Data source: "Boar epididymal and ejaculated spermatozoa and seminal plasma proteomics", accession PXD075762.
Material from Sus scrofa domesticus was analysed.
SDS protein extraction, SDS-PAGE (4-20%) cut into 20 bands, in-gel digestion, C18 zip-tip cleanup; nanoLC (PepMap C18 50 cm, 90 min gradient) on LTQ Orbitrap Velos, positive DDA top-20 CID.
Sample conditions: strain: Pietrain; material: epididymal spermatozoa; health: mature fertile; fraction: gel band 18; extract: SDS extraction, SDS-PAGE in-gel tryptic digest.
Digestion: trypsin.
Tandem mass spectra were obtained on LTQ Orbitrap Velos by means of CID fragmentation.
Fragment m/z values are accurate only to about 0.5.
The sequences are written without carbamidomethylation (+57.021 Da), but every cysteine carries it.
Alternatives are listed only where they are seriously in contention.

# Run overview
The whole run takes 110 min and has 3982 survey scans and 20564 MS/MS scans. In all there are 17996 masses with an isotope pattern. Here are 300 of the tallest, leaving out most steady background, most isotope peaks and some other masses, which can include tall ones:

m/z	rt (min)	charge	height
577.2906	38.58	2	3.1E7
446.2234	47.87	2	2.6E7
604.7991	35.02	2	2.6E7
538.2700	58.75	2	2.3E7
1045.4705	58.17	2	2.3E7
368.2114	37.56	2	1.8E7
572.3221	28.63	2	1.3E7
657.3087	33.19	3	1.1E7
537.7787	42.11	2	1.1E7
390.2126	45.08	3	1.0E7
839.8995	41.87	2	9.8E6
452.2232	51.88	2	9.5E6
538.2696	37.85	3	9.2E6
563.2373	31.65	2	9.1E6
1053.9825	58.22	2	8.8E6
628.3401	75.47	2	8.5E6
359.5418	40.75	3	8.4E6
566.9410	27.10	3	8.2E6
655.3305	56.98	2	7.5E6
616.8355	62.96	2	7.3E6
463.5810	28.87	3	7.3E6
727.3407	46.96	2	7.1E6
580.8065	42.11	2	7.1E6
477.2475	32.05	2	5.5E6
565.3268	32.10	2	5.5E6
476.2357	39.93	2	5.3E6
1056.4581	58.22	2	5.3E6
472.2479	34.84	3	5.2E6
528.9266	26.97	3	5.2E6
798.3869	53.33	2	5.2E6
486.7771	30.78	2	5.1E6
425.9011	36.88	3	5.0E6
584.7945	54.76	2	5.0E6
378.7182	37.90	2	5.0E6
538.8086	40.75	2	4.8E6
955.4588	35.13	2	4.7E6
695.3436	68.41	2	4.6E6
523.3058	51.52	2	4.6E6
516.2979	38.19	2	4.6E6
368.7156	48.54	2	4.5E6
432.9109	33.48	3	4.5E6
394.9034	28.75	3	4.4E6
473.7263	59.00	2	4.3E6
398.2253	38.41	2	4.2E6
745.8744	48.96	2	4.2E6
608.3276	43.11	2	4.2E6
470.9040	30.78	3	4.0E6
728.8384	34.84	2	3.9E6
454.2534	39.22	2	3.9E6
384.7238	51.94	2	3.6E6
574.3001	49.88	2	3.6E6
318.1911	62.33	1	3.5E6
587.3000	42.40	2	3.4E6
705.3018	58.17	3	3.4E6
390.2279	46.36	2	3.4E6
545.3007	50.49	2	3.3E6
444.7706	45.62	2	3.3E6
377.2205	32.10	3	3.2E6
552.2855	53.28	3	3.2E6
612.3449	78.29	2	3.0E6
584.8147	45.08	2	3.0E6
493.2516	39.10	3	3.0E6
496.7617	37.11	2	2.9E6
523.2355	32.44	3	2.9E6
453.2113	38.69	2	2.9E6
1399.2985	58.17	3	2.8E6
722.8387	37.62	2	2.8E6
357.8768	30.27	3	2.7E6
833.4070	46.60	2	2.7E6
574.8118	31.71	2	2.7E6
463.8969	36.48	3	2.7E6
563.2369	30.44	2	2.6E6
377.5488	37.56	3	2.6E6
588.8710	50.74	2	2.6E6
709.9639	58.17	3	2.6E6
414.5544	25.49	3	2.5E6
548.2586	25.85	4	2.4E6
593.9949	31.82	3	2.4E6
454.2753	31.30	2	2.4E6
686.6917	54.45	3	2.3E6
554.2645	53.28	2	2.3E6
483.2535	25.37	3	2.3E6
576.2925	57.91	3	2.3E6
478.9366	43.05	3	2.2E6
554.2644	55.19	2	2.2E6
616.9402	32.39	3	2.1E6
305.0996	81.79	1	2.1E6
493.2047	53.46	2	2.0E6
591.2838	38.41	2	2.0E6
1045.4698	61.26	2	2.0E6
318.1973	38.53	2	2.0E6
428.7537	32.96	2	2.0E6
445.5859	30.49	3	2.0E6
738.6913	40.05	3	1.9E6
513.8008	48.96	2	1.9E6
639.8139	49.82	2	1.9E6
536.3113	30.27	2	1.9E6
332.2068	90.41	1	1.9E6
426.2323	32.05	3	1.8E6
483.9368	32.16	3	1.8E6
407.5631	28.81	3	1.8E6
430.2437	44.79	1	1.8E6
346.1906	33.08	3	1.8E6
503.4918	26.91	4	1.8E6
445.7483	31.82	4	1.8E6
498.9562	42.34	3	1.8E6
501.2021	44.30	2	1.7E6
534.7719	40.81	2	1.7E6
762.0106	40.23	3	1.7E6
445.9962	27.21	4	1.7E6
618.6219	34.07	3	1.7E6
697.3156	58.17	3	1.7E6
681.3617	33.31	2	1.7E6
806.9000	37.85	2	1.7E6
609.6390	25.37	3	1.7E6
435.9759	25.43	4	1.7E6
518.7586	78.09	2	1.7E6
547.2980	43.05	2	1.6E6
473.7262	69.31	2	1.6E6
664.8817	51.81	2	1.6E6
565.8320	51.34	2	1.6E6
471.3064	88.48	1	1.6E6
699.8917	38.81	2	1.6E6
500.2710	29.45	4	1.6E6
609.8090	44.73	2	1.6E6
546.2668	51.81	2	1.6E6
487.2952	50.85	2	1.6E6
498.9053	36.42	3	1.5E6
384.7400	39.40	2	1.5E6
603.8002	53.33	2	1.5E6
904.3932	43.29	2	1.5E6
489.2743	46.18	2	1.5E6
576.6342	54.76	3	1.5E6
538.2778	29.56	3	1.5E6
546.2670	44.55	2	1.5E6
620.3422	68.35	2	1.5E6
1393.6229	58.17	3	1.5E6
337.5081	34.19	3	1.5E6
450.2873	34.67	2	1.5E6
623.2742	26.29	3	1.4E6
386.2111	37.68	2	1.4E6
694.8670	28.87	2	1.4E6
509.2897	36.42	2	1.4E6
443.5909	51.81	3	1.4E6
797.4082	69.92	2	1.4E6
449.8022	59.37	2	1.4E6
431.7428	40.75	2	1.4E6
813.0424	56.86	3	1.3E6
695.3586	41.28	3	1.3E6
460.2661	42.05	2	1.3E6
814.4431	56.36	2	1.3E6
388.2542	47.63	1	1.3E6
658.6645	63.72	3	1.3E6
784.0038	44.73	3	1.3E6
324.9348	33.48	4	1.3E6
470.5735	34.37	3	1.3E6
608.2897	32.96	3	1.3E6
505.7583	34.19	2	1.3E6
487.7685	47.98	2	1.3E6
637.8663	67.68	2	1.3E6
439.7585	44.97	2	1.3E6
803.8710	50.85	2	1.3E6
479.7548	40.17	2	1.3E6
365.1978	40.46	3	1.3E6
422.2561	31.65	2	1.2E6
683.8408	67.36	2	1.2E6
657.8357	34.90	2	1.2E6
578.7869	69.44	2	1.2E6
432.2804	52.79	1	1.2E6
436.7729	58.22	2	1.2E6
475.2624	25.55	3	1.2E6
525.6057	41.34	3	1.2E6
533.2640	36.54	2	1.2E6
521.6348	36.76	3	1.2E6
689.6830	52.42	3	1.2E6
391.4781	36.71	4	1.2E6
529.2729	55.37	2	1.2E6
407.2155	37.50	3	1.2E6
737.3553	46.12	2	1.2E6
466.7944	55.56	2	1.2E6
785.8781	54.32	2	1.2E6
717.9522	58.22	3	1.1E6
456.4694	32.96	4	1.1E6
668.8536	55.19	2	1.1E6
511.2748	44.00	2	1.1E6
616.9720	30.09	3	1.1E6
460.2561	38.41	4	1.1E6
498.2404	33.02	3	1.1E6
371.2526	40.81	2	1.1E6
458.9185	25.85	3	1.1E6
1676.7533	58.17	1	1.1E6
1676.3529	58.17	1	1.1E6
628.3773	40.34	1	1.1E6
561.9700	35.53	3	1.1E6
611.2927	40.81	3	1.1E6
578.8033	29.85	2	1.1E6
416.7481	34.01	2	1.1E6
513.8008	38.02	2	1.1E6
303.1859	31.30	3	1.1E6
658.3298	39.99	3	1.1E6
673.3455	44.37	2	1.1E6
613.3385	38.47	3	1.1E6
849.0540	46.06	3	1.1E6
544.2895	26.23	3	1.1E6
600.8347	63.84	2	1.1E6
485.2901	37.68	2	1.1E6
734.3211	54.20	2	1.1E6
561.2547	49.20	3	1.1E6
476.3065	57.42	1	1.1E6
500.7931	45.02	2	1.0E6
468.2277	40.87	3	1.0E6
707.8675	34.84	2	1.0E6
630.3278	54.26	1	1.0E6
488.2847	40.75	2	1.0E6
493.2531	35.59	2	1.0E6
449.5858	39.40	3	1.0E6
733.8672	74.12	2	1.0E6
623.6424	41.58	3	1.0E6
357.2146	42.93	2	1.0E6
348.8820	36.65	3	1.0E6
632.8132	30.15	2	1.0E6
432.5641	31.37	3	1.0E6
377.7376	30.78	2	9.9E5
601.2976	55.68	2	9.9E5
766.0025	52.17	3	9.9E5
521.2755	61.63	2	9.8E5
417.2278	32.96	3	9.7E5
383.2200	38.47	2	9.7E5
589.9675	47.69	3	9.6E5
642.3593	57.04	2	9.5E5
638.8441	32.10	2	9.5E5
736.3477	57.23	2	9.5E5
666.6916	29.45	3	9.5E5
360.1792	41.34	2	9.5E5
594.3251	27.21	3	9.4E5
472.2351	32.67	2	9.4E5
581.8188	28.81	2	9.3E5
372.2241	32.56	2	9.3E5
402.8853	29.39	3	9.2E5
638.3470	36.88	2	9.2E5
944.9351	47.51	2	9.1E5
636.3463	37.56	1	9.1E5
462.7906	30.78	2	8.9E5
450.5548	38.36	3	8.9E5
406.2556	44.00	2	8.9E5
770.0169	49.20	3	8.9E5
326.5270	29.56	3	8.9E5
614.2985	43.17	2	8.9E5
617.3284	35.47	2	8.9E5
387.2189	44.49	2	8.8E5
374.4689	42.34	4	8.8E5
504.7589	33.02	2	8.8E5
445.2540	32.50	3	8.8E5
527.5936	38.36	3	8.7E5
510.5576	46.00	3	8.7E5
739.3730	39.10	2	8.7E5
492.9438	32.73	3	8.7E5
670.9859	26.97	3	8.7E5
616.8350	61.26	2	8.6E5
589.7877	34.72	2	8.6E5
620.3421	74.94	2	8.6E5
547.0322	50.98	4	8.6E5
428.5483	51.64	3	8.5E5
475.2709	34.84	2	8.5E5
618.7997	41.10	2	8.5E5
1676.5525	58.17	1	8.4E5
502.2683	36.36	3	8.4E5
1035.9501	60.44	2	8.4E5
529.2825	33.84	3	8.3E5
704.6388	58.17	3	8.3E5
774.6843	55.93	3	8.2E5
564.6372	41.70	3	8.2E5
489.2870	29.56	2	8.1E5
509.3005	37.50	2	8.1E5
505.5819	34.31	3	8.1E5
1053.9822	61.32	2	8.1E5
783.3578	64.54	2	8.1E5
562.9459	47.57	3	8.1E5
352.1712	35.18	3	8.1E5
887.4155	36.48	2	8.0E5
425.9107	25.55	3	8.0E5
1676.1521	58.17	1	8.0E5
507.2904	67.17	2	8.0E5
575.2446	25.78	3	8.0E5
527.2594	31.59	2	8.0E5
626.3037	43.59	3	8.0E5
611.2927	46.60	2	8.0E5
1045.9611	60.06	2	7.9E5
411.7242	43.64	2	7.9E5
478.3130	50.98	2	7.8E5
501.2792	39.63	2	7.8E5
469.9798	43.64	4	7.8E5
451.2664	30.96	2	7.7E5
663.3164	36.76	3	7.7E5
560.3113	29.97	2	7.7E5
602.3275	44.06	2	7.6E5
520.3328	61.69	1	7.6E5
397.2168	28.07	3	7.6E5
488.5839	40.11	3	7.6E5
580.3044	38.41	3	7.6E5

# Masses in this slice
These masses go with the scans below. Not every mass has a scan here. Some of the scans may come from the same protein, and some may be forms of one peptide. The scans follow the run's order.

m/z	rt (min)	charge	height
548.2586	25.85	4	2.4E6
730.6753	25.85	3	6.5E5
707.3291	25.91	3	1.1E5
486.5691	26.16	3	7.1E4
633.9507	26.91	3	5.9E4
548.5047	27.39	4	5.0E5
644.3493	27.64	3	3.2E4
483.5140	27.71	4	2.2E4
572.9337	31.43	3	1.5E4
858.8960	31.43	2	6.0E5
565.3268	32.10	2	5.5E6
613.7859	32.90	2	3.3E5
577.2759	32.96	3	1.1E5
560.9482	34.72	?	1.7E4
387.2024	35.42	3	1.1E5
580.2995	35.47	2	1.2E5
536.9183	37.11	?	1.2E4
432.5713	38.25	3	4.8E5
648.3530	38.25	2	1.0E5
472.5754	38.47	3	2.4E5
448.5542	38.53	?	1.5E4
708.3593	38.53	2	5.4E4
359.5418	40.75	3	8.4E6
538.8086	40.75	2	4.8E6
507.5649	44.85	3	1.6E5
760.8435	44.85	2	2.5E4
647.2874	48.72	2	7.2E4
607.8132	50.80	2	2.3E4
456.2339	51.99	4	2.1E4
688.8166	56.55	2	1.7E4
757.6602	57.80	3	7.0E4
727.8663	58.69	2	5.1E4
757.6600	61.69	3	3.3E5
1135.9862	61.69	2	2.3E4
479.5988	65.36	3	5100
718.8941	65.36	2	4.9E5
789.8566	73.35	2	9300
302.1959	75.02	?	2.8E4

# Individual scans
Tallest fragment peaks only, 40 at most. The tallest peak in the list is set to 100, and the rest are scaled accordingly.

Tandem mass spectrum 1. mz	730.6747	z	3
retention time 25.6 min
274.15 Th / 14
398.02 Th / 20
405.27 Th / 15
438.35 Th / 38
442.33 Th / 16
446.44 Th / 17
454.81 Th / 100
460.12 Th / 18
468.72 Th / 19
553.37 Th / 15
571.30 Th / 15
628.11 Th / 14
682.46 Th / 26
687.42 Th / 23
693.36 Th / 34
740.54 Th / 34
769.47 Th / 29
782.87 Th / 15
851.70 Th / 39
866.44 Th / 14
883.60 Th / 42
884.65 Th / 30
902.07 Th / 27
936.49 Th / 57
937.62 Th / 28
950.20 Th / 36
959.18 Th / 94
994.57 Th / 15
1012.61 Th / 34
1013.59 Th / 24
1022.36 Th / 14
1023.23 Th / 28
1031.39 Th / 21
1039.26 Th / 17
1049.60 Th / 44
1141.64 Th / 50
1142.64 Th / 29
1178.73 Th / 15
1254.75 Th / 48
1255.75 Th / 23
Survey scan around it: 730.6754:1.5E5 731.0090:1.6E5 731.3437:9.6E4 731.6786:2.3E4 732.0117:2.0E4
Ranking:
* LCNTHNPVIEENSEDKYK: very high
Ion assignments: y3 +KYK at 438.35 | y4 +D at 553.37 | y5 +E at 682.46 | y6 +S at 769.47 | y7 +N at 883.60 | y7++ at 442.33 | y8 +E at 1012.61 | y9 +E at 1141.64 | y9++ at 571.30 | y10 +I at 1254.75 | y10++ at 628.11 | y13++ +NPV at 782.87 | y14++ +H at 851.70 | y15++ +T at 902.07 | y16++ +N at 959.18 | y17++ +C at 1039.26 | y17+++ at 693.36 | b2 +LC at 274.15 | b6 at 740.54 | b8 +PV at 936.49 | b8++ at 468.72 | b9 +I at 1049.60 | b10 +E at 1178.73 | y7-NH3 at 866.44 | y8-H2O at 994.57 | y16-H2O++ at 950.20 | y7 13C at 884.65 | b8 13C at 937.62 | y8 13C at 1013.59 | y9 13C at 1142.64 | y10 13C at 1255.75

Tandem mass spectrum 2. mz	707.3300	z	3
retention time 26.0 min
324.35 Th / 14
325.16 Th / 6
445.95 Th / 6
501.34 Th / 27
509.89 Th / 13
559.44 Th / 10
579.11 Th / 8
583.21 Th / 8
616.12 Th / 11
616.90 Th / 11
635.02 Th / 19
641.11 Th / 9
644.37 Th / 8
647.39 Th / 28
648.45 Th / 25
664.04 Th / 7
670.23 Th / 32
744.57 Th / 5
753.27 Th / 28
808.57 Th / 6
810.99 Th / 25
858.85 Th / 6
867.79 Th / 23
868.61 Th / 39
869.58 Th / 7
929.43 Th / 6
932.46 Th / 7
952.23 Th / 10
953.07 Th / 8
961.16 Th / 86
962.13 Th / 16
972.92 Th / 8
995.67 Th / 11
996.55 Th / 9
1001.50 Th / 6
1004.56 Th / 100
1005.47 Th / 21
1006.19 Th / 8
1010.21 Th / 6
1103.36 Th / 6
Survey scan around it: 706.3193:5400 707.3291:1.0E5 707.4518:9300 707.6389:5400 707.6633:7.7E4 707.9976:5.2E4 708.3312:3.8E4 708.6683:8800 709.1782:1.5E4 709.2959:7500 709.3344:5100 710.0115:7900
Ranking:
* ISGENDNCLVQQDPKM[Oxidation]QK: high
Ion assignments: y5 at 647.39 | y5++ at 324.35 | y8++ +QQD at 509.89 | y9++ +V at 559.44 | y12++ +NCL at 753.27 | y14++ +ND at 867.79 | b5 at 501.34 | y8-NH3 at 1001.50

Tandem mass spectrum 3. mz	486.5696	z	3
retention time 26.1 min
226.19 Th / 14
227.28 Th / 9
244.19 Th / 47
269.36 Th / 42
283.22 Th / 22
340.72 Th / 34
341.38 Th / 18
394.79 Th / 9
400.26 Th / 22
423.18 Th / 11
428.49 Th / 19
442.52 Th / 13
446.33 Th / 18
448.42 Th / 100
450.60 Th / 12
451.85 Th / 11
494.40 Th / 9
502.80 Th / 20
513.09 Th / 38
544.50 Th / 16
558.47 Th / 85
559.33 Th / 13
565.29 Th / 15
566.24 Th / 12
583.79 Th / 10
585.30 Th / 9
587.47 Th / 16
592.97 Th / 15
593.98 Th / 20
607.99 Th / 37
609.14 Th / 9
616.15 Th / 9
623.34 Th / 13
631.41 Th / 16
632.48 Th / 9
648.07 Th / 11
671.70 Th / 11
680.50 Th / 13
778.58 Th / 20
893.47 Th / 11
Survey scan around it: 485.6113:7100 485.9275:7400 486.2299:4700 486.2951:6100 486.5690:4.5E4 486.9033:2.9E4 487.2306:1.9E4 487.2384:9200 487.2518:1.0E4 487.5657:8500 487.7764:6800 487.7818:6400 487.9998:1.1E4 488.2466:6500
Ranking:
* DRGVHDFCQVPK: very high
Ion assignments: y2 +PK at 244.19 | y5 +CQV at 631.41 | y6 +F at 778.58 | y7 +D at 893.47 | y10++ +GVH at 593.98 | y11+++ +R at 448.42 | b4 at 428.49 | b5++ +H at 283.22 | b6 +D at 680.50 | b6++ at 340.72 | b8++ +FC at 494.40 | b9++ +Q at 558.47 | b10++ +V at 607.99 | y2-H2O at 226.19 | b5 or y9++ at 565.29

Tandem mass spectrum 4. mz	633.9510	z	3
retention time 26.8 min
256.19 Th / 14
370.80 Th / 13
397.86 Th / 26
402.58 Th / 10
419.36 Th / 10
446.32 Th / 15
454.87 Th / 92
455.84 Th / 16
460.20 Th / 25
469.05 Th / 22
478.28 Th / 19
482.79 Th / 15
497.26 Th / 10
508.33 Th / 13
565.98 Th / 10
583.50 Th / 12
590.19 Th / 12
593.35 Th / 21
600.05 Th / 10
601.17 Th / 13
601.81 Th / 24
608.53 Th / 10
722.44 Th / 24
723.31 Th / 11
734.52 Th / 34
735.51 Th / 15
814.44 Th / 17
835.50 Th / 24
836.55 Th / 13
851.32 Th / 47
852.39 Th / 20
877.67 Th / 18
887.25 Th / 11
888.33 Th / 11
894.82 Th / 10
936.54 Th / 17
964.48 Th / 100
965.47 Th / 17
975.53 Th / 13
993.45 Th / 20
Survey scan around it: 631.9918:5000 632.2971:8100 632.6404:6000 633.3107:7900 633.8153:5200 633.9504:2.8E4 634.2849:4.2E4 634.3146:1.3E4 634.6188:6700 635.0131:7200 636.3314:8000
Ranking:
* LCNTHNPVIEEN[Deamidated]SEDK: very low
Ion assignments: y4 at 478.28 | y5 +N[Deamidated] at 593.35 | y6 +E at 722.44 | y7 +E at 851.32 | y8 +I at 964.48 | y8++ at 482.79 | b6++ at 370.80 | b7++ +P at 419.36 | b8 +V at 936.54 | b8++ at 469.05 | b10++ +IE at 590.19 | b15++ at 877.67 | b2-H2O at 256.19 | y6 13C at 723.31 | y7 13C at 852.39 | y8 13C at 965.47

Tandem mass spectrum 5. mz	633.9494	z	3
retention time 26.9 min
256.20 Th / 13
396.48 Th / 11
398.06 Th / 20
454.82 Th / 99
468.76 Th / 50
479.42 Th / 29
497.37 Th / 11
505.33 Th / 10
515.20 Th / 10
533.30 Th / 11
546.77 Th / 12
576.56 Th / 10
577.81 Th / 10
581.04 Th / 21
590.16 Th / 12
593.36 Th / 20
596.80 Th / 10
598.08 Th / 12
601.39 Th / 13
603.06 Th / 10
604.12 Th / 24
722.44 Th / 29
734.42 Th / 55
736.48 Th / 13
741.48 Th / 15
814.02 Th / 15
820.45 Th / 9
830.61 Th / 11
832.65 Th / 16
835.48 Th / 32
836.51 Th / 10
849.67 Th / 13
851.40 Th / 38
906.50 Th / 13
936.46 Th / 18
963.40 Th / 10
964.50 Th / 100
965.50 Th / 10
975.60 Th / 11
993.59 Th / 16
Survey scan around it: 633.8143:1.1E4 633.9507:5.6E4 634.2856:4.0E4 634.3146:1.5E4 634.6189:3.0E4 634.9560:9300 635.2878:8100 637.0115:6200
Compared with scan 1, the neutral mass is about 290.18 Da lighter. Shared peaks include that scan's b8 and b8++. Moved by the same mass, divided by the ion's charge: scan 1's y7 to 593.36 (y5 here), y8 to 722.44 (y6 here), y9 to 851.40 (y7 here), y10 to 964.50 (y8 here), y16++ to 814.02 (y14++ here).
Ranking:
* LCNTHNPVIEEN[Deamidated]SEDK: moderate
Ion assignments: y5 at 593.36 | y6 +E at 722.44 | y7 +E at 851.40 | y8 +I at 964.50 | y14++ at 814.02 | b8 at 936.46 | b8++ at 468.76 | b10++ +IE at 590.16 | b2-H2O at 256.20 | y10++ or b10-H2O++ at 581.04 | y8 13C at 965.50

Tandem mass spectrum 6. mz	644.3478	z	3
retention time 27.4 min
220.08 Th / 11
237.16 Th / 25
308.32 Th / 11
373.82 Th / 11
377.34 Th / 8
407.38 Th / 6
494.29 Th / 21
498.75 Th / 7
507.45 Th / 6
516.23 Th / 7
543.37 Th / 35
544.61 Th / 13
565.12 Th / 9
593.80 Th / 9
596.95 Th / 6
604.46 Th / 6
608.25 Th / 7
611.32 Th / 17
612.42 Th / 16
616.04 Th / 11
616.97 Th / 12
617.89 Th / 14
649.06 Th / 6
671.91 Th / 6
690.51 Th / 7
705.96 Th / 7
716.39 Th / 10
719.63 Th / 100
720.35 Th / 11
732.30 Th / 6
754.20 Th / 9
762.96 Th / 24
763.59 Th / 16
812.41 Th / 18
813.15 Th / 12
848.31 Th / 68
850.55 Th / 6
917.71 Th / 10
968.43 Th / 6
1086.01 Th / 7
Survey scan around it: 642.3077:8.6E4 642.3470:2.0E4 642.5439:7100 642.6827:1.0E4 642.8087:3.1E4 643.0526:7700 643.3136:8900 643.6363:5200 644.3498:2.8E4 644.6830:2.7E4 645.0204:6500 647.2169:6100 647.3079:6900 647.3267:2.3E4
Ranking:
* VHAVSPPGTPAGESKEIVR: high
Ion assignments: y4 at 516.23 | y8 at 917.71 | y10++ +PA at 543.37 | y11++ +T at 593.80 | y14++ +PPG at 719.63 | y15++ +S at 762.96 | y16++ +V at 812.41 | y17++ +A at 848.31 | b2 +VH at 237.16 | b3 +A at 308.32 | b4 +V at 407.38 | b5 +S at 494.29 | y15-H2O++ at 754.20 | b11-H2O++ at 498.75

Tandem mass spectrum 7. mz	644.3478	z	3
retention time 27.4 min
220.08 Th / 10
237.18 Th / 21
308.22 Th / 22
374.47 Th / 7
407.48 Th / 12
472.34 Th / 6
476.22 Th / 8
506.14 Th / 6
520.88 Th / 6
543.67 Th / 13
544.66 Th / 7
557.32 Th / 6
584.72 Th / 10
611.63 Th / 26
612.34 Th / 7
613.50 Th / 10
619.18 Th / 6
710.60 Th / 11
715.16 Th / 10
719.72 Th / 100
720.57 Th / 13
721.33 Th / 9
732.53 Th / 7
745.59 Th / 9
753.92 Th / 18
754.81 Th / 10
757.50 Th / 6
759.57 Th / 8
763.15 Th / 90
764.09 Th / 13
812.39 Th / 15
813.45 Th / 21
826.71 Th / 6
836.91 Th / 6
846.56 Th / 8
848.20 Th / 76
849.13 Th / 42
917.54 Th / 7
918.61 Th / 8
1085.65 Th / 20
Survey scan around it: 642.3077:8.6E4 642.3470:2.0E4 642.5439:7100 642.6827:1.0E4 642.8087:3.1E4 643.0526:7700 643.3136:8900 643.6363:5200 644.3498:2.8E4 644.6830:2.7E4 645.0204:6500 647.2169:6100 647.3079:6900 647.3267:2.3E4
Same precursor as scan 6 and at about the same time. Shared peaks include that scan's b2, b3, y8, y10++, y14++, y15++, y16++ and y17++.
Ranking:
* VHAVSPPGTPAGESKEIVR: high
Ion assignments: y8 at 917.54 | y10 +PA at 1085.65 | y10++ at 543.67 | y14++ at 719.72 | y15++ +S at 763.15 | y16++ +V at 812.39 | y17++ +A at 848.20 | y18+++ +H at 611.63 | b2 +VH at 237.18 | b3 +A at 308.22 | b8 at 745.59 | b9 +T at 846.56 | b10++ +P at 472.34 | y12-H2O++ at 613.50 | y14-H2O++ at 710.60

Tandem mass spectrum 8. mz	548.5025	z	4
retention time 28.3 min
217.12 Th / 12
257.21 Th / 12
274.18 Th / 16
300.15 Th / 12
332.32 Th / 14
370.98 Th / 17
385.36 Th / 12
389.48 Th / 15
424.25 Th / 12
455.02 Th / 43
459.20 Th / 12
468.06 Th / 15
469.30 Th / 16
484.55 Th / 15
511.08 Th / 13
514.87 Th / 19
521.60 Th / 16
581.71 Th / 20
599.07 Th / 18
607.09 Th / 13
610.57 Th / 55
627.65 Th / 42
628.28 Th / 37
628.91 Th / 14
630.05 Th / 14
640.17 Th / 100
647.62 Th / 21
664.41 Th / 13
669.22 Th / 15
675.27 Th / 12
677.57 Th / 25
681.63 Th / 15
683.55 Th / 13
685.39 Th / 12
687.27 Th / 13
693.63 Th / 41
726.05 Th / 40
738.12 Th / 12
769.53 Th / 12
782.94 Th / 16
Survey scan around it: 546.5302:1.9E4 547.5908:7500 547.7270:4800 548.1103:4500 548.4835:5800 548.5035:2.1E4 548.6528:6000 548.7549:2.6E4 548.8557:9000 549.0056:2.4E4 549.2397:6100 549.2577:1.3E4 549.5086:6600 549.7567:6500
Ranking:
* LCNTHN[Deamidated]PVIEENSEDKYK: very low
* LCNTHNPVIEEN[Deamidated]SEDKYK: very low
* LCN[Deamidated]THNPVIEENSEDKYK: very low
Ion assignments for the first candidate: y6 at 769.53 | y6++ at 385.36 | y10++ at 627.65 | y11++ +V at 677.57 | y12++ +P at 726.05 | y16+++ at 640.17 | y17+++ +C at 693.63 | b2 +LC at 274.18 | b8++ at 469.30 | y5-H2O at 664.41

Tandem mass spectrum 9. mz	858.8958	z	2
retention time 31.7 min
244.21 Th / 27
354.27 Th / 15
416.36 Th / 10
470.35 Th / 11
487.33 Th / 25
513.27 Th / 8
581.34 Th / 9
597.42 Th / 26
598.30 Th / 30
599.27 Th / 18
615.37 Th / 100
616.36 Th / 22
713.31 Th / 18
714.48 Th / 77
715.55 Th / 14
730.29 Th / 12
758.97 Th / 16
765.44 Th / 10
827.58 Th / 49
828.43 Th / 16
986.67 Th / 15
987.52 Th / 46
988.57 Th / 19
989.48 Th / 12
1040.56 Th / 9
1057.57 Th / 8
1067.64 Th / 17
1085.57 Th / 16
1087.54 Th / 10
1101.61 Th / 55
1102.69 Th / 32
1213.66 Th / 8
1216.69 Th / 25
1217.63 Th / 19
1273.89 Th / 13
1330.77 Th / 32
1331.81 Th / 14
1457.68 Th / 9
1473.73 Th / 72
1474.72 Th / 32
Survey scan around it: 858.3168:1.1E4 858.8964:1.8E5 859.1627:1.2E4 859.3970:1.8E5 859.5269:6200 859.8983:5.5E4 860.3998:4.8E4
Ranking:
* ISGENDNCLVQQDPK: very high
Ion assignments: y2 +PK at 244.21 | y4 +QD at 487.33 | y5 +Q at 615.37 | y6 +V at 714.48 | y7 +L at 827.58 | y8 +C at 987.52 | y9 +N at 1101.61 | y10 +D at 1216.69 | y11 +N at 1330.77 | y13++ +GE at 758.97 | b6 at 616.36 | b13 at 1473.73 | y4-NH3 at 470.35 | y5-H2O at 597.42 | b6-H2O at 598.30 | b7-NH3 at 713.31 | b10-NH3 at 1085.57 | b11-NH3 at 1213.66 | b7 or y12++ at 730.29 | y6 13C at 715.55 | y7 13C at 828.43 | y8 13C at 988.57 | y9 13C at 1102.69 | y10 13C at 1217.63 | y11 13C at 1331.81 | b13 13C at 1474.72

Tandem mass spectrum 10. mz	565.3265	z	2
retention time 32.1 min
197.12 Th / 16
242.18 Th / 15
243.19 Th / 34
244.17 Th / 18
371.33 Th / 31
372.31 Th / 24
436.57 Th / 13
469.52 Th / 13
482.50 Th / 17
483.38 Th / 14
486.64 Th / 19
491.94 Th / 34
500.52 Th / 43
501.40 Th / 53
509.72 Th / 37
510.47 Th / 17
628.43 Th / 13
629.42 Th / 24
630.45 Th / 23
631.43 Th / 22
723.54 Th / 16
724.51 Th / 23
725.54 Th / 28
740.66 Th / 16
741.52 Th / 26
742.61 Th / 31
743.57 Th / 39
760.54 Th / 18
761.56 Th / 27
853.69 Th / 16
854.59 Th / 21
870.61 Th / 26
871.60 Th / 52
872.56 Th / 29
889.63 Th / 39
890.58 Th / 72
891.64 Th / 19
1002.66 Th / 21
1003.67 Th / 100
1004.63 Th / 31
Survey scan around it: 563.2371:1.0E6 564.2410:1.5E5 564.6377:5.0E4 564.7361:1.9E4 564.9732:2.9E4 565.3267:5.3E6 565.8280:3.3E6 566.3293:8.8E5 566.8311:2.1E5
Ranking:
* EQIKELIEK: moderate
* EKLQLEELK: very low
Ion assignments for the first candidate: y5 at 631.43 | b5 at 628.43 | b6 +L at 741.52 | b7 +I at 854.59 | b6-H2O at 723.54 | b6-NH3 at 724.51

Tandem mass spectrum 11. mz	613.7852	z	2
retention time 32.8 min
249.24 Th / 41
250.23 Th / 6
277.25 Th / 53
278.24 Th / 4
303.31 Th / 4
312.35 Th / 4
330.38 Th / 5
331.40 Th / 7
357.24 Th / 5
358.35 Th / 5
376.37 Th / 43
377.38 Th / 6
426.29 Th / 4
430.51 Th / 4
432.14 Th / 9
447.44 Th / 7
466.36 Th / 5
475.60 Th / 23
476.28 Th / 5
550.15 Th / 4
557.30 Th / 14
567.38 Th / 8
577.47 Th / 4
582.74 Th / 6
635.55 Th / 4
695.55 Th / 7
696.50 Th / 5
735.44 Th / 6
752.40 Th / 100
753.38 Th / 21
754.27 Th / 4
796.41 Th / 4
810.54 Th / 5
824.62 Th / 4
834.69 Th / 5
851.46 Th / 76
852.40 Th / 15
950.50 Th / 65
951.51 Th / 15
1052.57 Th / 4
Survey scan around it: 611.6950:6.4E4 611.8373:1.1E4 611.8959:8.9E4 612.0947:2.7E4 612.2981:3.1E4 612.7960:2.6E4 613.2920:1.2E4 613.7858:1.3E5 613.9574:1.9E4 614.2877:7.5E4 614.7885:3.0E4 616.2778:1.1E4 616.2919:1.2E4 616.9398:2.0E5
Ranking:
* LYVVCCQER: very high
Ion assignments: y3 +QER at 432.14 | y5 +CC at 752.40 | y6 +V at 851.46 | y6++ at 426.29 | y7 +V at 950.50 | y8++ +Y at 557.30 | b2 +LY at 277.25 | b3 +V at 376.37 | b5 +VC at 635.55 | b8 +CQE at 1052.57 | y5-NH3 at 735.44 | b3-H2O at 358.35 | a2 at 249.24 | a4 at 447.44 | y7++ or b4 at 475.60 | b3 13C at 377.38 | y5 13C at 753.38 | y6 13C at 852.40 | y7 13C at 951.51

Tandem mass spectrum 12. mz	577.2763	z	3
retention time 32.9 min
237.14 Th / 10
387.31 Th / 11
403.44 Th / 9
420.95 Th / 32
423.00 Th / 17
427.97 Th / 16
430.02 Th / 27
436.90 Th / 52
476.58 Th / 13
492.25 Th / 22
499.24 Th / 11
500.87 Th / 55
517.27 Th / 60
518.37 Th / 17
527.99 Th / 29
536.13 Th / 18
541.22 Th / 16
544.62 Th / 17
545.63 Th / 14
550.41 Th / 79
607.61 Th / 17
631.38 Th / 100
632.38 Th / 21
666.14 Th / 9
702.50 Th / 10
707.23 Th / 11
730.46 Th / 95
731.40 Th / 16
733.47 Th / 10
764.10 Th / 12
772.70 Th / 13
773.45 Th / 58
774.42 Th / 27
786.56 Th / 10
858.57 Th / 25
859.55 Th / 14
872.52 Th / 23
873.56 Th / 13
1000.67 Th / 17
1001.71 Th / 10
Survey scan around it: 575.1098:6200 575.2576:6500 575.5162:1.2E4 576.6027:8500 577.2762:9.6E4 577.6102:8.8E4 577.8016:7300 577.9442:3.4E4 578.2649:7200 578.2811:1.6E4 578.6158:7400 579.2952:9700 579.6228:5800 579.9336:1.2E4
Ranking:
* WRDDEAVQVNPEGSK: very high
Ion assignments: y5 at 517.27 | y6 +N at 631.38 | y7 +V at 730.46 | y8 +Q at 858.57 | y8++ at 430.02 | y14++ at 772.70 | b5 at 702.50 | b6 +A at 773.45 | b6++ at 387.31 | b7 +V at 872.52 | b7++ at 436.90 | b8 +Q at 1000.67 | b8++ at 500.87 | b9++ +V at 550.41 | b10++ +N at 607.61 | y8-H2O++ at 420.95 | b7-H2O++ at 427.97 | y5 13C at 518.37 | y6 13C at 632.38 | y7 13C at 731.40 | b6 13C at 774.42 | y8 13C at 859.55 | b7 13C at 873.56 | b8 13C at 1001.71

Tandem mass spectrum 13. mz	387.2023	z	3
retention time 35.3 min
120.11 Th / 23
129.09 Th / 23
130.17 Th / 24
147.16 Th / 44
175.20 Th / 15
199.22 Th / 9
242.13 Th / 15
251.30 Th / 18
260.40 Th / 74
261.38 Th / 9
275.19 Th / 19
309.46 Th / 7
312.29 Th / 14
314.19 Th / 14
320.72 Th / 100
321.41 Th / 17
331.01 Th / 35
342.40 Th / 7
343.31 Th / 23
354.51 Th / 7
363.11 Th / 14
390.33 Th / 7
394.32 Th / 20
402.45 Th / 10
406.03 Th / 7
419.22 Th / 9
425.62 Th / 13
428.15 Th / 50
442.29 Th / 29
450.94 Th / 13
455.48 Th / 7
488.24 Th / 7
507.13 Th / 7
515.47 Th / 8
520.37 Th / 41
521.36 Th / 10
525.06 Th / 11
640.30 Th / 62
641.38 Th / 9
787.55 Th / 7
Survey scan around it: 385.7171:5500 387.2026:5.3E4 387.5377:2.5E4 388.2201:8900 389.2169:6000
Ranking:
* IHCNDFLIK: very high
Ion assignments: y1 +K at 147.16 | y2 +I at 260.40 | y4 +FL at 520.37 | y7++ +CND at 455.48 | b2 +IH at 251.30 | b5 +CND at 640.30 | b5++ at 320.72 | b6 +F at 787.55 | b6++ at 394.32 | b7++ +L at 450.94 | y1-H2O at 129.09 | y1-NH3 at 130.17 | y5-H2O++ at 309.46 | immonium F at 120.11 | y4 13C at 521.36 | b5 13C at 641.38

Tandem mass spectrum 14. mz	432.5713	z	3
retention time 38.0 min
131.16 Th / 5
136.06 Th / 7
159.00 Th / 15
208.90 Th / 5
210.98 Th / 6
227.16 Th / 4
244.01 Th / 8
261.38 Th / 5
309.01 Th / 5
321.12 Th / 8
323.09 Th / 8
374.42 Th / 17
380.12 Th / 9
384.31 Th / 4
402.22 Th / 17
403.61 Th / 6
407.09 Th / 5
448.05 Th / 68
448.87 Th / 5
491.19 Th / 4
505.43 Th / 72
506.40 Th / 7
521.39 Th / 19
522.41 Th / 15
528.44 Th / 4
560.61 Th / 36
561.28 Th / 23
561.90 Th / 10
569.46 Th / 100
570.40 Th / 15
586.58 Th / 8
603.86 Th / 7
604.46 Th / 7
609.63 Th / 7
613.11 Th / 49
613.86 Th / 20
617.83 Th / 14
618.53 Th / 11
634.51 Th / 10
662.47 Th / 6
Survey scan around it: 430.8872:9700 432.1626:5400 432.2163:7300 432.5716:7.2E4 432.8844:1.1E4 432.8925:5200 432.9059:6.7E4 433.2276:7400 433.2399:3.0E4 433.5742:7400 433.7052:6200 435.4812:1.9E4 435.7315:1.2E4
Ranking:
* ASQDPYIFKVK: very high
Ion assignments: y3 +KVK at 374.42 | y4 +F at 521.39 | y4++ at 261.38 | y5 +I at 634.51 | y7++ +PY at 448.05 | y8++ +D at 505.43 | y9++ +Q at 569.46 | y9+++ at 380.12 | y10++ +S at 613.11 | b2 +AS at 159.00 | b4 +QD at 402.22 | b6 +PY at 662.47 | y9-H2O++ at 560.61 | y10-H2O++ at 603.86 | a2 at 131.16 | immonium Y at 136.06

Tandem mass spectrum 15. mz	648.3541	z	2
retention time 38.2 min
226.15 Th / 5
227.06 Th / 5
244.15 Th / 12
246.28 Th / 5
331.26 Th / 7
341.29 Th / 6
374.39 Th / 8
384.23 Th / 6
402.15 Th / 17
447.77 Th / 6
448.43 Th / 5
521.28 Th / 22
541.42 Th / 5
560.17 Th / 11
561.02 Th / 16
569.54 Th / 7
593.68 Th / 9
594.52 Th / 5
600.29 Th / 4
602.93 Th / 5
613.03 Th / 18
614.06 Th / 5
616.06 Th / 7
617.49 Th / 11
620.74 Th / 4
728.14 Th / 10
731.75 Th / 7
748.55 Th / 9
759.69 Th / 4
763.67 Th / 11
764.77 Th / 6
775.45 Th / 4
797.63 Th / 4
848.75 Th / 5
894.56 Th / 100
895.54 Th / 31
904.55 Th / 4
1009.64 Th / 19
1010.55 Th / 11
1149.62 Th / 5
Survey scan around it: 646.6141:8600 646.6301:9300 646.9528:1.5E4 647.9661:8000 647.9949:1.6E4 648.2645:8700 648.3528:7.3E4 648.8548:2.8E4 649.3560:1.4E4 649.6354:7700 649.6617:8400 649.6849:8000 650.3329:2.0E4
Same neutral mass as scan 14, in a different charge state and at about the same time. The peaks in common include scan 14's b4, y3, y4, y7++, y9++ and y10++.
Ranking:
* ASQDPYIFKVK: very high
Ion assignments: y2 +VK at 246.28 | y3 +K at 374.39 | y4 +F at 521.28 | y6 +YI at 797.63 | y7 +P at 894.56 | y7++ at 447.77 | y8 +D at 1009.64 | y9++ +Q at 569.54 | y10++ +S at 613.03 | b4 at 402.15 | b7 +PYI at 775.45 | b10 +FKV at 1149.62 | y5-NH3 at 617.49 | b4-H2O at 384.23 | b8-H2O at 904.55 | y7 13C at 895.54 | y8 13C at 1010.55

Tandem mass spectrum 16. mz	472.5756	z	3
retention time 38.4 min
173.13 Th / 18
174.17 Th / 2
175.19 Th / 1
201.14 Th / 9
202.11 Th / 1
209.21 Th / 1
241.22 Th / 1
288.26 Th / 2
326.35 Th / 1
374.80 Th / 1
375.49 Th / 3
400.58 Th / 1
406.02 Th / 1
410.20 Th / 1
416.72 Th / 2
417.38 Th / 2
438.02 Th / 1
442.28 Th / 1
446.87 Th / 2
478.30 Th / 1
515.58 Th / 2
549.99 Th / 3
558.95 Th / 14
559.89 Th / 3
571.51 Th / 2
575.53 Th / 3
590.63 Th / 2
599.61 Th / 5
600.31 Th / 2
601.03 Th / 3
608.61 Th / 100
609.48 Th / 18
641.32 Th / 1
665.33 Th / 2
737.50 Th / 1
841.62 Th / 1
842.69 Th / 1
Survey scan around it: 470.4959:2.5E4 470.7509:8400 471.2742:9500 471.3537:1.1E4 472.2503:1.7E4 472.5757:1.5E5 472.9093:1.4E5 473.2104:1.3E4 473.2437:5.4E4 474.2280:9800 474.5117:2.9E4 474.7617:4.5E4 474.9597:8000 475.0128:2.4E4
Ranking:
* SLQLAAAADPSESR: very high
Ion assignments: y5 at 575.53 | y5++ at 288.26 | y12++ at 608.61 | b2 +SL at 201.14 | a2 at 173.13

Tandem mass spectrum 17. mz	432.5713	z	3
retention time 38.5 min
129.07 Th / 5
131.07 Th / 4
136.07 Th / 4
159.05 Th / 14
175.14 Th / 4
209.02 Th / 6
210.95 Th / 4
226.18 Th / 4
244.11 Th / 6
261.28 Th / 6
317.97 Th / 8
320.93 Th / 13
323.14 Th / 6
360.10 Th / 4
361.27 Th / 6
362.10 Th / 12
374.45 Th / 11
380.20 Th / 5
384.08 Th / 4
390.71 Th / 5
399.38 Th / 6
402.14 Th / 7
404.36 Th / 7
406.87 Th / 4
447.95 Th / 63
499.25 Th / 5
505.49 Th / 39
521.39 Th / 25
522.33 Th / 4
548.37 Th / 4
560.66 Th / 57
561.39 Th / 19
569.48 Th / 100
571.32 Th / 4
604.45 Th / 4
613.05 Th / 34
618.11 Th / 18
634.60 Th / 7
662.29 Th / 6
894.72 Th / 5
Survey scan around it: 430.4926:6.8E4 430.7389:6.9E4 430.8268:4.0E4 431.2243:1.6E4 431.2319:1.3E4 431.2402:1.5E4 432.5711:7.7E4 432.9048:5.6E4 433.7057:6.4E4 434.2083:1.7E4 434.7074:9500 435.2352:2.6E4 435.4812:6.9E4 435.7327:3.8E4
The same precursor as scan 14 and at about the same time. Recurring here: scan 14's b6, y3, y4, y5, y7++, y8++, y9++ and y10++.
Ranking:
* ASQDPYIFKVK: very high
Ion assignments: y3 +KVK at 374.45 | y4 +F at 521.39 | y5 +I at 634.60 | y5++ at 317.97 | y6++ +Y at 399.38 | y7 +P at 894.72 | y7++ at 447.95 | y8++ +D at 505.49 | y9++ +Q at 569.48 | y10++ +S at 613.05 | b2 +AS at 159.05 | b4 +QD at 402.14 | b5 +P at 499.25 | b6 +Y at 662.29 | y1-H2O at 129.07 | a2 at 131.07 | immonium Y at 136.07 | y4 13C at 522.33

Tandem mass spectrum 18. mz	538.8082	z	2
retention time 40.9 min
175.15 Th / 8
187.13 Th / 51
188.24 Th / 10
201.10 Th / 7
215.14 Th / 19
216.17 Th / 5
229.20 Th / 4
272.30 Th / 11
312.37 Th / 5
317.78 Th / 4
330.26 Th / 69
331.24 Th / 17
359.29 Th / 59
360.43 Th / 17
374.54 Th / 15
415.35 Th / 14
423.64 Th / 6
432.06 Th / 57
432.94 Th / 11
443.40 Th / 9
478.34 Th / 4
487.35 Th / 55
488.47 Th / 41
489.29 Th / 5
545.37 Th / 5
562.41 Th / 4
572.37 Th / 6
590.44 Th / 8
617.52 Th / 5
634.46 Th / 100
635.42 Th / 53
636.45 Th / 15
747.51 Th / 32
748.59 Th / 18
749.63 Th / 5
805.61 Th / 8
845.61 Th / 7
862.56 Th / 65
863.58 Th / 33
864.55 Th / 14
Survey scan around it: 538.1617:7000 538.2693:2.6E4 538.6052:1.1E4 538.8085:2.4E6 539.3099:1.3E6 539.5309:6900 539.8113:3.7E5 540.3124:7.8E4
Ranking:
* TLDIFKSPR: very high
Ion assignments: y1 +R at 175.15 | y2 +P at 272.30 | y3 +S at 359.29 | y4 +K at 487.35 | y5 +F at 634.46 | y5++ at 317.78 | y6 +I at 747.51 | y6++ at 374.54 | y7 +D at 862.56 | y7++ at 432.06 | b2 +TL at 215.14 | b3 +D at 330.26 | b4 +I at 443.40 | b5 +F at 590.44 | b7 +KS at 805.61 | y5-NH3 at 617.52 | y7-NH3 at 845.61 | b3-H2O at 312.37 | b5-H2O at 572.37 | a2 at 187.13 | a4 at 415.35 | a5 at 562.41 | y3 13C at 360.43 | y5 13C at 635.42 | y6 13C at 748.59 | y7 13C at 863.58

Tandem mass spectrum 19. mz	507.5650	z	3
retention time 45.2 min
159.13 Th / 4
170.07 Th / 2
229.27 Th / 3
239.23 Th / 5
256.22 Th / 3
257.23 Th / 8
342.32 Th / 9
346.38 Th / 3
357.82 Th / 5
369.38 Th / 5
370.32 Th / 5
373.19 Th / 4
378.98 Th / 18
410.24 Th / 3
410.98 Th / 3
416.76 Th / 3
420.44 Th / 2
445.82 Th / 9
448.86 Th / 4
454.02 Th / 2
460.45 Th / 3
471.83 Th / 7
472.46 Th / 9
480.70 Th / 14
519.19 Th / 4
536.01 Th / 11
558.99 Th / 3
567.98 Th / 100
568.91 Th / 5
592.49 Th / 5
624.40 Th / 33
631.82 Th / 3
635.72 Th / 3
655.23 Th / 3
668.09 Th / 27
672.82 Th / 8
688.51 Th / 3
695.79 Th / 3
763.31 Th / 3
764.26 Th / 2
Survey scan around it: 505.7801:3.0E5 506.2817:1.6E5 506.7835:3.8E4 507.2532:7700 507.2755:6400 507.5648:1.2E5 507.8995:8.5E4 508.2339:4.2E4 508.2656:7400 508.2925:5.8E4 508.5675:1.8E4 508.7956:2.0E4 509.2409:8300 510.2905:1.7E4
Ranking:
* WSLPM[Oxidation]AM[Oxidation]SICHR: very high
Ion assignments: y3 +CHR at 472.46 | y9++ at 567.98 | y9+++ at 378.98 | y10++ +L at 624.40 | y11++ +S at 668.09 | b2-NH3 at 257.23 | b3-H2O at 369.38 | y7++ or y11+++ at 445.82

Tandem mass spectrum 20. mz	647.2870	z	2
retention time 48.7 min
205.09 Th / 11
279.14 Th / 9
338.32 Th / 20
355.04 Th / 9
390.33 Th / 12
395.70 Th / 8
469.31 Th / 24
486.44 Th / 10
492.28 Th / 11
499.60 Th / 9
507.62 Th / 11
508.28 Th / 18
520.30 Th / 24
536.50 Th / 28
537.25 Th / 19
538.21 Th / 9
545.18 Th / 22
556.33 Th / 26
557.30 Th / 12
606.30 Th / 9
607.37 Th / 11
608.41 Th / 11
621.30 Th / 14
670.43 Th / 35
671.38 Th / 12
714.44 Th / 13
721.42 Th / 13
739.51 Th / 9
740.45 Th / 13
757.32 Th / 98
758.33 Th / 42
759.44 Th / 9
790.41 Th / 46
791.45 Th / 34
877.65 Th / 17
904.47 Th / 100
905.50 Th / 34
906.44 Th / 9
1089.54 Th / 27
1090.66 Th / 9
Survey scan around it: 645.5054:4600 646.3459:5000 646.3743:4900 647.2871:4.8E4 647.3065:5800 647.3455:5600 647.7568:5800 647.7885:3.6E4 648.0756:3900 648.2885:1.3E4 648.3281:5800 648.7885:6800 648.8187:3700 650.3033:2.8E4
Ranking:
* GFGQFSNSMYR: very high
Ion assignments: y2 +YR at 338.32 | y3 +M at 469.31 | y4 +S at 556.33 | y5 +N at 670.43 | y6 +S at 757.32 | y7 +F at 904.47 | y9 +GQ at 1089.54 | b2 +GF at 205.09 | b4 +GQ at 390.33 | y6-NH3 at 740.45 | b5-NH3 at 520.30 | b6-H2O at 606.30 | b6-NH3 at 607.37 | b7-NH3 at 721.42 | y4 13C at 557.30 | y5 13C at 671.38 | y6 13C at 758.33 | y7 13C at 905.50 | y9 13C at 1090.66

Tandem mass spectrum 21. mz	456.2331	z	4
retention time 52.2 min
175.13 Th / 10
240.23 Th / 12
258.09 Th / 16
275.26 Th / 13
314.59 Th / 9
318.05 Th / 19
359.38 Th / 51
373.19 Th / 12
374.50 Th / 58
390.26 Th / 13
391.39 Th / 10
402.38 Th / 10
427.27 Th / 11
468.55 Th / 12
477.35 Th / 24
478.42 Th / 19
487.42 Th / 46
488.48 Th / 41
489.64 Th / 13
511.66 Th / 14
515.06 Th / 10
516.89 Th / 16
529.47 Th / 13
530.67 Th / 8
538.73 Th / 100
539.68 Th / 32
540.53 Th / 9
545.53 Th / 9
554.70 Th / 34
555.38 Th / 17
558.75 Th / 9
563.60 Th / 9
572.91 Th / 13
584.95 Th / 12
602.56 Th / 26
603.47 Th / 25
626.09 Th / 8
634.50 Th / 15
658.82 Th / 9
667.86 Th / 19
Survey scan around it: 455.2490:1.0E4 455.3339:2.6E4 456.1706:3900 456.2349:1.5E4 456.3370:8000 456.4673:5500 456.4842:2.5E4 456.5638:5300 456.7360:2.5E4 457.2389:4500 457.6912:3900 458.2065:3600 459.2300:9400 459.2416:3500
Against scan 18, the neutral mass is about 745.30 Da heavier. The peaks in common include scan 18's y1, y3, y4 and y5.
Ranking:
* CNDVEKTLDIFKSPR: very high
Ion assignments: y1 +R at 175.13 | y3 +SP at 359.38 | y4 +K at 487.42 | y5 +F at 634.50 | y14+++ at 554.70 | b2 +CN at 275.26 | b3 +D at 390.26 | b3-NH3 at 373.19 | b9++ or y9++ at 538.73

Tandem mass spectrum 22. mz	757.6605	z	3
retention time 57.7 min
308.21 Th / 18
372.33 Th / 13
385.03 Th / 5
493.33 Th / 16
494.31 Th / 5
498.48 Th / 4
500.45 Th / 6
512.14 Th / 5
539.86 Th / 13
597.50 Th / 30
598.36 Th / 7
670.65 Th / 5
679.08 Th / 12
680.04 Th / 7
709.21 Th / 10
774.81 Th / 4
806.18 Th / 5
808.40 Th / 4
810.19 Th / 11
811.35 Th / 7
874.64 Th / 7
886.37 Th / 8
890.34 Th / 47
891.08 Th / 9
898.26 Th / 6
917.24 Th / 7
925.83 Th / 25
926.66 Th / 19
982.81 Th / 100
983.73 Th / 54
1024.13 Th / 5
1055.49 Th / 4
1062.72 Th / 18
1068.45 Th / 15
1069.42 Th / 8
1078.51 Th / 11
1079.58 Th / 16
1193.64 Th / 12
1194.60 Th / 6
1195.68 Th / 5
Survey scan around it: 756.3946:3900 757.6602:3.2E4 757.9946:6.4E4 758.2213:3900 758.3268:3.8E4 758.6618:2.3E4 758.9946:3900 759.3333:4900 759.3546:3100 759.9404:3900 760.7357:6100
Ranking:
* FCNACDFYDGFTCLKPQK: very high
Ion assignments: y3 +PQK at 372.33 | y4 +K at 500.45 | y7 +TCL at 874.64 | y9++ +GF at 539.86 | y11++ +YD at 679.08 | y13++ +DF at 810.19 | y14++ +C at 890.34 | y15++ +A at 925.83 | y16++ +N at 982.81 | y17++ +C at 1062.72 | b2 +FC at 308.21 | b4 +NA at 493.33 | b14++ at 886.37 | b7-NH3 at 898.26 | y10++ or b9++ at 597.50 | b8 or y9 at 1078.51 | y10 or b9 at 1193.64 | b4 13C at 494.31

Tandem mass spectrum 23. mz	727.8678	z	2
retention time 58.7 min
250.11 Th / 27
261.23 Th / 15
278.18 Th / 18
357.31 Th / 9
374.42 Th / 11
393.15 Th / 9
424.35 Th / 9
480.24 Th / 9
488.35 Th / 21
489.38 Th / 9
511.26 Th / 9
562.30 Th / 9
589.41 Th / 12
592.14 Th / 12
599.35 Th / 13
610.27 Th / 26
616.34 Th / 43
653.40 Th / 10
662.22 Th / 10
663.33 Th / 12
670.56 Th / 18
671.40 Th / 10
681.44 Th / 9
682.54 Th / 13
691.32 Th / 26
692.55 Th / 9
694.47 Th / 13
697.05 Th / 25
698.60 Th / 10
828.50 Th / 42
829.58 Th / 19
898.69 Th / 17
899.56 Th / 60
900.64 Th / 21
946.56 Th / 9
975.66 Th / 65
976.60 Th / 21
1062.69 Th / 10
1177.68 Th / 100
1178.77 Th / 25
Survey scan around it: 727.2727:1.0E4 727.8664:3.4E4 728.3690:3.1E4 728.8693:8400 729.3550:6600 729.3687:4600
Ranking:
* NYN[Deamidated]SFVLQNLNK: very high
Ion assignments: y2 +NK at 261.23 | y3 +L at 374.42 | y4 +N at 488.35 | y5 +Q at 616.34 | y7 +VL at 828.50 | y8 +F at 975.66 | y9 +S at 1062.69 | y10 +N[Deamidated] at 1177.68 | y10++ at 589.41 | b2 +NY at 278.18 | b3 +N[Deamidated] at 393.15 | b4 +S at 480.24 | y3-NH3 at 357.31 | b5-NH3 at 610.27 | a2 at 250.11 | a5 or y5-NH3 at 599.35 | y4 13C at 489.38 | y7 13C at 829.58 | y8 13C at 976.60 | y10 13C at 1178.77

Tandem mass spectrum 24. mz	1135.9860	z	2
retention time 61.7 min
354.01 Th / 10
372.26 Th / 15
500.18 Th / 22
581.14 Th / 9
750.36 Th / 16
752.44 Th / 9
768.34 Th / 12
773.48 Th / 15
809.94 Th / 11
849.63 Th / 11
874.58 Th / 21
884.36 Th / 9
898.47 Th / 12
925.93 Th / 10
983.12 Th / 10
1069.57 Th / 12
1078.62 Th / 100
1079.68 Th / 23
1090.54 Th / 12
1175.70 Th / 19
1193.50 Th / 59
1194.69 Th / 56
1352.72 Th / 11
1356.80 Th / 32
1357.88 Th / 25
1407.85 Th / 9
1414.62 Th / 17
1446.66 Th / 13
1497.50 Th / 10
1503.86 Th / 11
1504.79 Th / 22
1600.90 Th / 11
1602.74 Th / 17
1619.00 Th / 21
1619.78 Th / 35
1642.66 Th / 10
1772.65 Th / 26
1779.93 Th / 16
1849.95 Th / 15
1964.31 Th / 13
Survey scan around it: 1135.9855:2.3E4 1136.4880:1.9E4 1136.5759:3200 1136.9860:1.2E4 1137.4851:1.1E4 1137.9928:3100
Same neutral mass as scan 22, at another charge, but 4 min later. Shared peaks include that scan's y3, y7 and y13++.
Ranking:
* FCNACDFYDGFTCLKPQK: very high
Ion assignments: y3 +PQK at 372.26 | y6 +CLK at 773.48 | y7 +T at 874.58 | y9 +GF at 1078.62 | y11 +YD at 1356.80 | y12 +F at 1503.86 | y12++ at 752.44 | y13 +D at 1619.00 | y13++ at 809.94 | y15 +AC at 1849.95 | b6 at 768.34 | b9 +FYD at 1193.50 | y10-H2O at 1175.70 | y13-H2O at 1600.90 | b6-H2O at 750.36 | b7-NH3 at 898.47 | y9 13C at 1079.68 | b9 13C at 1194.69 | y11 13C at 1357.88

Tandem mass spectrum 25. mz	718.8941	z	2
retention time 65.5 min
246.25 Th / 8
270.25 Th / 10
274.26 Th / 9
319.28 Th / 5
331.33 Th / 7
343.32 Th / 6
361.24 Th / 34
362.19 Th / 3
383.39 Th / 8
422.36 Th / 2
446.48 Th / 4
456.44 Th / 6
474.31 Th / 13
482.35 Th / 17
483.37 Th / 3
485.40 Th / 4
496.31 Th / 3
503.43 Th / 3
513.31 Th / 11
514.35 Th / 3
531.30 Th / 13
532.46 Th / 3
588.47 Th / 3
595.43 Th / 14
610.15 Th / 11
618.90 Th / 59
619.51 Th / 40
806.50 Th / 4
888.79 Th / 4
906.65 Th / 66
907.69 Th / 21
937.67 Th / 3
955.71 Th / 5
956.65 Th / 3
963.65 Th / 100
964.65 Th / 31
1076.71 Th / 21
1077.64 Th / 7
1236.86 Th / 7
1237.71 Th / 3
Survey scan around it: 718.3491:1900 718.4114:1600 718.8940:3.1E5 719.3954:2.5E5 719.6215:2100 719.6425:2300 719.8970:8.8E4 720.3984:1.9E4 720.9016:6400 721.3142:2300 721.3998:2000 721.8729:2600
Ranking:
* SLCLGPTLIYTAK: very high
Ion assignments: y3 +TAK at 319.28 | y4 +Y at 482.35 | y5 +I at 595.43 | y8 +PTL at 906.65 | y9 +G at 963.65 | y10 +L at 1076.71 | y11 +C at 1236.86 | y11++ at 618.90 | b3 +SLC at 361.24 | b4 +L at 474.31 | b5 +G at 531.30 | b9 at 955.71 | y11-H2O++ at 610.15 | b3-H2O at 343.32 | b4-H2O at 456.44 | b5-H2O at 513.31 | b9-H2O at 937.67 | a5 at 503.43 | b3 13C at 362.19 | y4 13C at 483.37 | b5 13C at 532.46 | y8 13C at 907.69 | b9 13C at 956.65 | y9 13C at 964.65 | y10 13C at 1077.64 | y11 13C at 1237.71

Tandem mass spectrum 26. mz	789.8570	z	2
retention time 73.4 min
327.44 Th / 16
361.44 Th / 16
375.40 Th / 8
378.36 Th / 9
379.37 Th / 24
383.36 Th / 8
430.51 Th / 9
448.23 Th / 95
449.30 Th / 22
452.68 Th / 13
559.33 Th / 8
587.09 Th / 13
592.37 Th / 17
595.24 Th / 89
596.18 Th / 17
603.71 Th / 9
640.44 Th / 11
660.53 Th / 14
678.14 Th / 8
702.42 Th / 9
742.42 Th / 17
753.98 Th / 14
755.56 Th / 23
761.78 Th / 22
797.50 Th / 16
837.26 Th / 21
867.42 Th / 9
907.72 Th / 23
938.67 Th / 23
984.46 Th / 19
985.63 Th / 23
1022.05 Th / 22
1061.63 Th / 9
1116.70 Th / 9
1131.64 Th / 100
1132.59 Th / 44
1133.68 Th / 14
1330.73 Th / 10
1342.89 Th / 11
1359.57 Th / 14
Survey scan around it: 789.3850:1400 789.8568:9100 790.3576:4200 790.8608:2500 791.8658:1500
Ranking:
* SCSKFNLFFPTAC: high
Ion assignments: y4 at 448.23 | y5 +F at 595.24 | y6 +F at 742.42 | y9 +FNL at 1116.70 | b8 at 984.46 | b9 +F at 1131.64 | b5-H2O at 592.37 | y4 13C at 449.30 | y5 13C at 596.18 | b9 13C at 1132.59

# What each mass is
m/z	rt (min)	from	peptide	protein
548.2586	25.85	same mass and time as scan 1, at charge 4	LCNTHNPVIEENSEDKYK	LY6K
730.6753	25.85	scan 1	LCNTHNPVIEENSEDKYK	LY6K
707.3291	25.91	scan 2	ISGENDNCLVQQDPKM[Oxidation]QK	Cystatin domain-containing protein (A0A5G2QWS2)
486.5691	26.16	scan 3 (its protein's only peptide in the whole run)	DRGVHDFCQVPK	SPINT2 (rests on one peptide)
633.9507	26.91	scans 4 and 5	LCNTHNPVIEEN[Deamidated]SEDK (uncertain)	LY6K, if the peptide is right
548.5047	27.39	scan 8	LCNTHN[Deamidated]PVIEENSEDKYK (only a guess)	LY6K, if the peptide is right
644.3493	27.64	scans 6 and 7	VHAVSPPGTPAGESKEIVR	PHPT1
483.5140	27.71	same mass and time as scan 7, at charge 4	VHAVSPPGTPAGESKEIVR	PHPT1
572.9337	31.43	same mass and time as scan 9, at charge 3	ISGENDNCLVQQDPK	Cystatin domain-containing protein (A0A5G2QWS2)
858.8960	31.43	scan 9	ISGENDNCLVQQDPK	Cystatin domain-containing protein (A0A5G2QWS2)
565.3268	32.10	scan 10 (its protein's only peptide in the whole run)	EQIKELIEK (uncertain)	TSC22 domain family protein 1 (A0A8D0NNG6), if the peptide is right (rests on one peptide)
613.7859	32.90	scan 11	LYVVCCQER	LY6K
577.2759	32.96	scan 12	WRDDEAVQVNPEGSK	Coiled-coil domain containing 179 (A0A8D0V774)
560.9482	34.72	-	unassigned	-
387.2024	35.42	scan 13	IHCNDFLIK	CCIN
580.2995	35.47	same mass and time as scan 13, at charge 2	IHCNDFLIK	CCIN
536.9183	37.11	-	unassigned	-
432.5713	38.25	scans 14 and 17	ASQDPYIFKVK	Cystatin domain-containing protein (A0A5G2QWS2)
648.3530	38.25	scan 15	ASQDPYIFKVK	Cystatin domain-containing protein (A0A5G2QWS2)
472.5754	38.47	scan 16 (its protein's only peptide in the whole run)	SLQLAAAADPSESR	PR domain zinc finger protein 2 (A0A8D1FF74) (rests on one peptide)
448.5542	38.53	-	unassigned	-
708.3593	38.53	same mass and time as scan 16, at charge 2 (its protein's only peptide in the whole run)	SLQLAAAADPSESR	PR domain zinc finger protein 2 (A0A8D1FF74) (rests on one peptide)
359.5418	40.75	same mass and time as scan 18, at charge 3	TLDIFKSPR	Uncharacterized protein (A0A8D1DL90)
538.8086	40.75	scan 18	TLDIFKSPR	Uncharacterized protein (A0A8D1DL90)
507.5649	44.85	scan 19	WSLPM[Oxidation]AM[Oxidation]SICHR	SDHC
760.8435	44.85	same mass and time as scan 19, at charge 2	WSLPM[Oxidation]AM[Oxidation]SICHR	SDHC
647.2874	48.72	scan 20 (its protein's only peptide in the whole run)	GFGQFSNSMYR	Uncharacterized protein (A0A8D0I983) (rests on one peptide)
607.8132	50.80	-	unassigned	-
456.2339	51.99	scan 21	CNDVEKTLDIFKSPR	Uncharacterized protein (A0A8D1DL90)
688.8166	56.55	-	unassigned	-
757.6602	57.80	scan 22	FCNACDFYDGFTCLKPQK	Uncharacterized protein (A0A8D1DL90)
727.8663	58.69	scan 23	NYN[Deamidated]SFVLQNLNK	CCIN
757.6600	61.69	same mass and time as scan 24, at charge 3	FCNACDFYDGFTCLKPQK	Uncharacterized protein (A0A8D1DL90)
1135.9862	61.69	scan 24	FCNACDFYDGFTCLKPQK	Uncharacterized protein (A0A8D1DL90)
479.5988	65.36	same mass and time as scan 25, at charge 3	SLCLGPTLIYTAK	SDHC
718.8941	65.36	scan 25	SLCLGPTLIYTAK	SDHC
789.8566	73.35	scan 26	SCSKFNLFFPTAC	Uncharacterized protein (A0A8D1DL90)
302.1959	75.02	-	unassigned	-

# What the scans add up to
- Scans 1 and 11: 2 peptides of Lymphocyte antigen 6 family member K (LY6K, A0A4X1UTL0). These scans cover residues 100-126 of its 157 residues. Scans 4, 5 and 8 may belong here too.
- Scans 2, 9, 14, 15 and 17: 3 peptides of Cystatin domain-containing protein (LOC100516119, A0A5G2QWS2). These scans cover residues 103-113 and 142-159 of its 186 residues.
- Scans 13 and 23: 2 peptides of Calicin (CCIN, F1ST87). These scans cover residues 9-20 and 118-126 of its 588 residues.
- Scans 18, 21, 22, 24 and 26: 4 peptides of Uncharacterized protein (A0A8D1DL90). These scans cover residues 175-205 and 255-269 of its 269 residues.
- Scans 19 and 25: 2 peptides of Succinate dehydrogenase cytochrome b560 subunit, mitochondrial (SDHC, D0VWV4). These scans cover residues 61-72 and 105-117 of its 169 residues.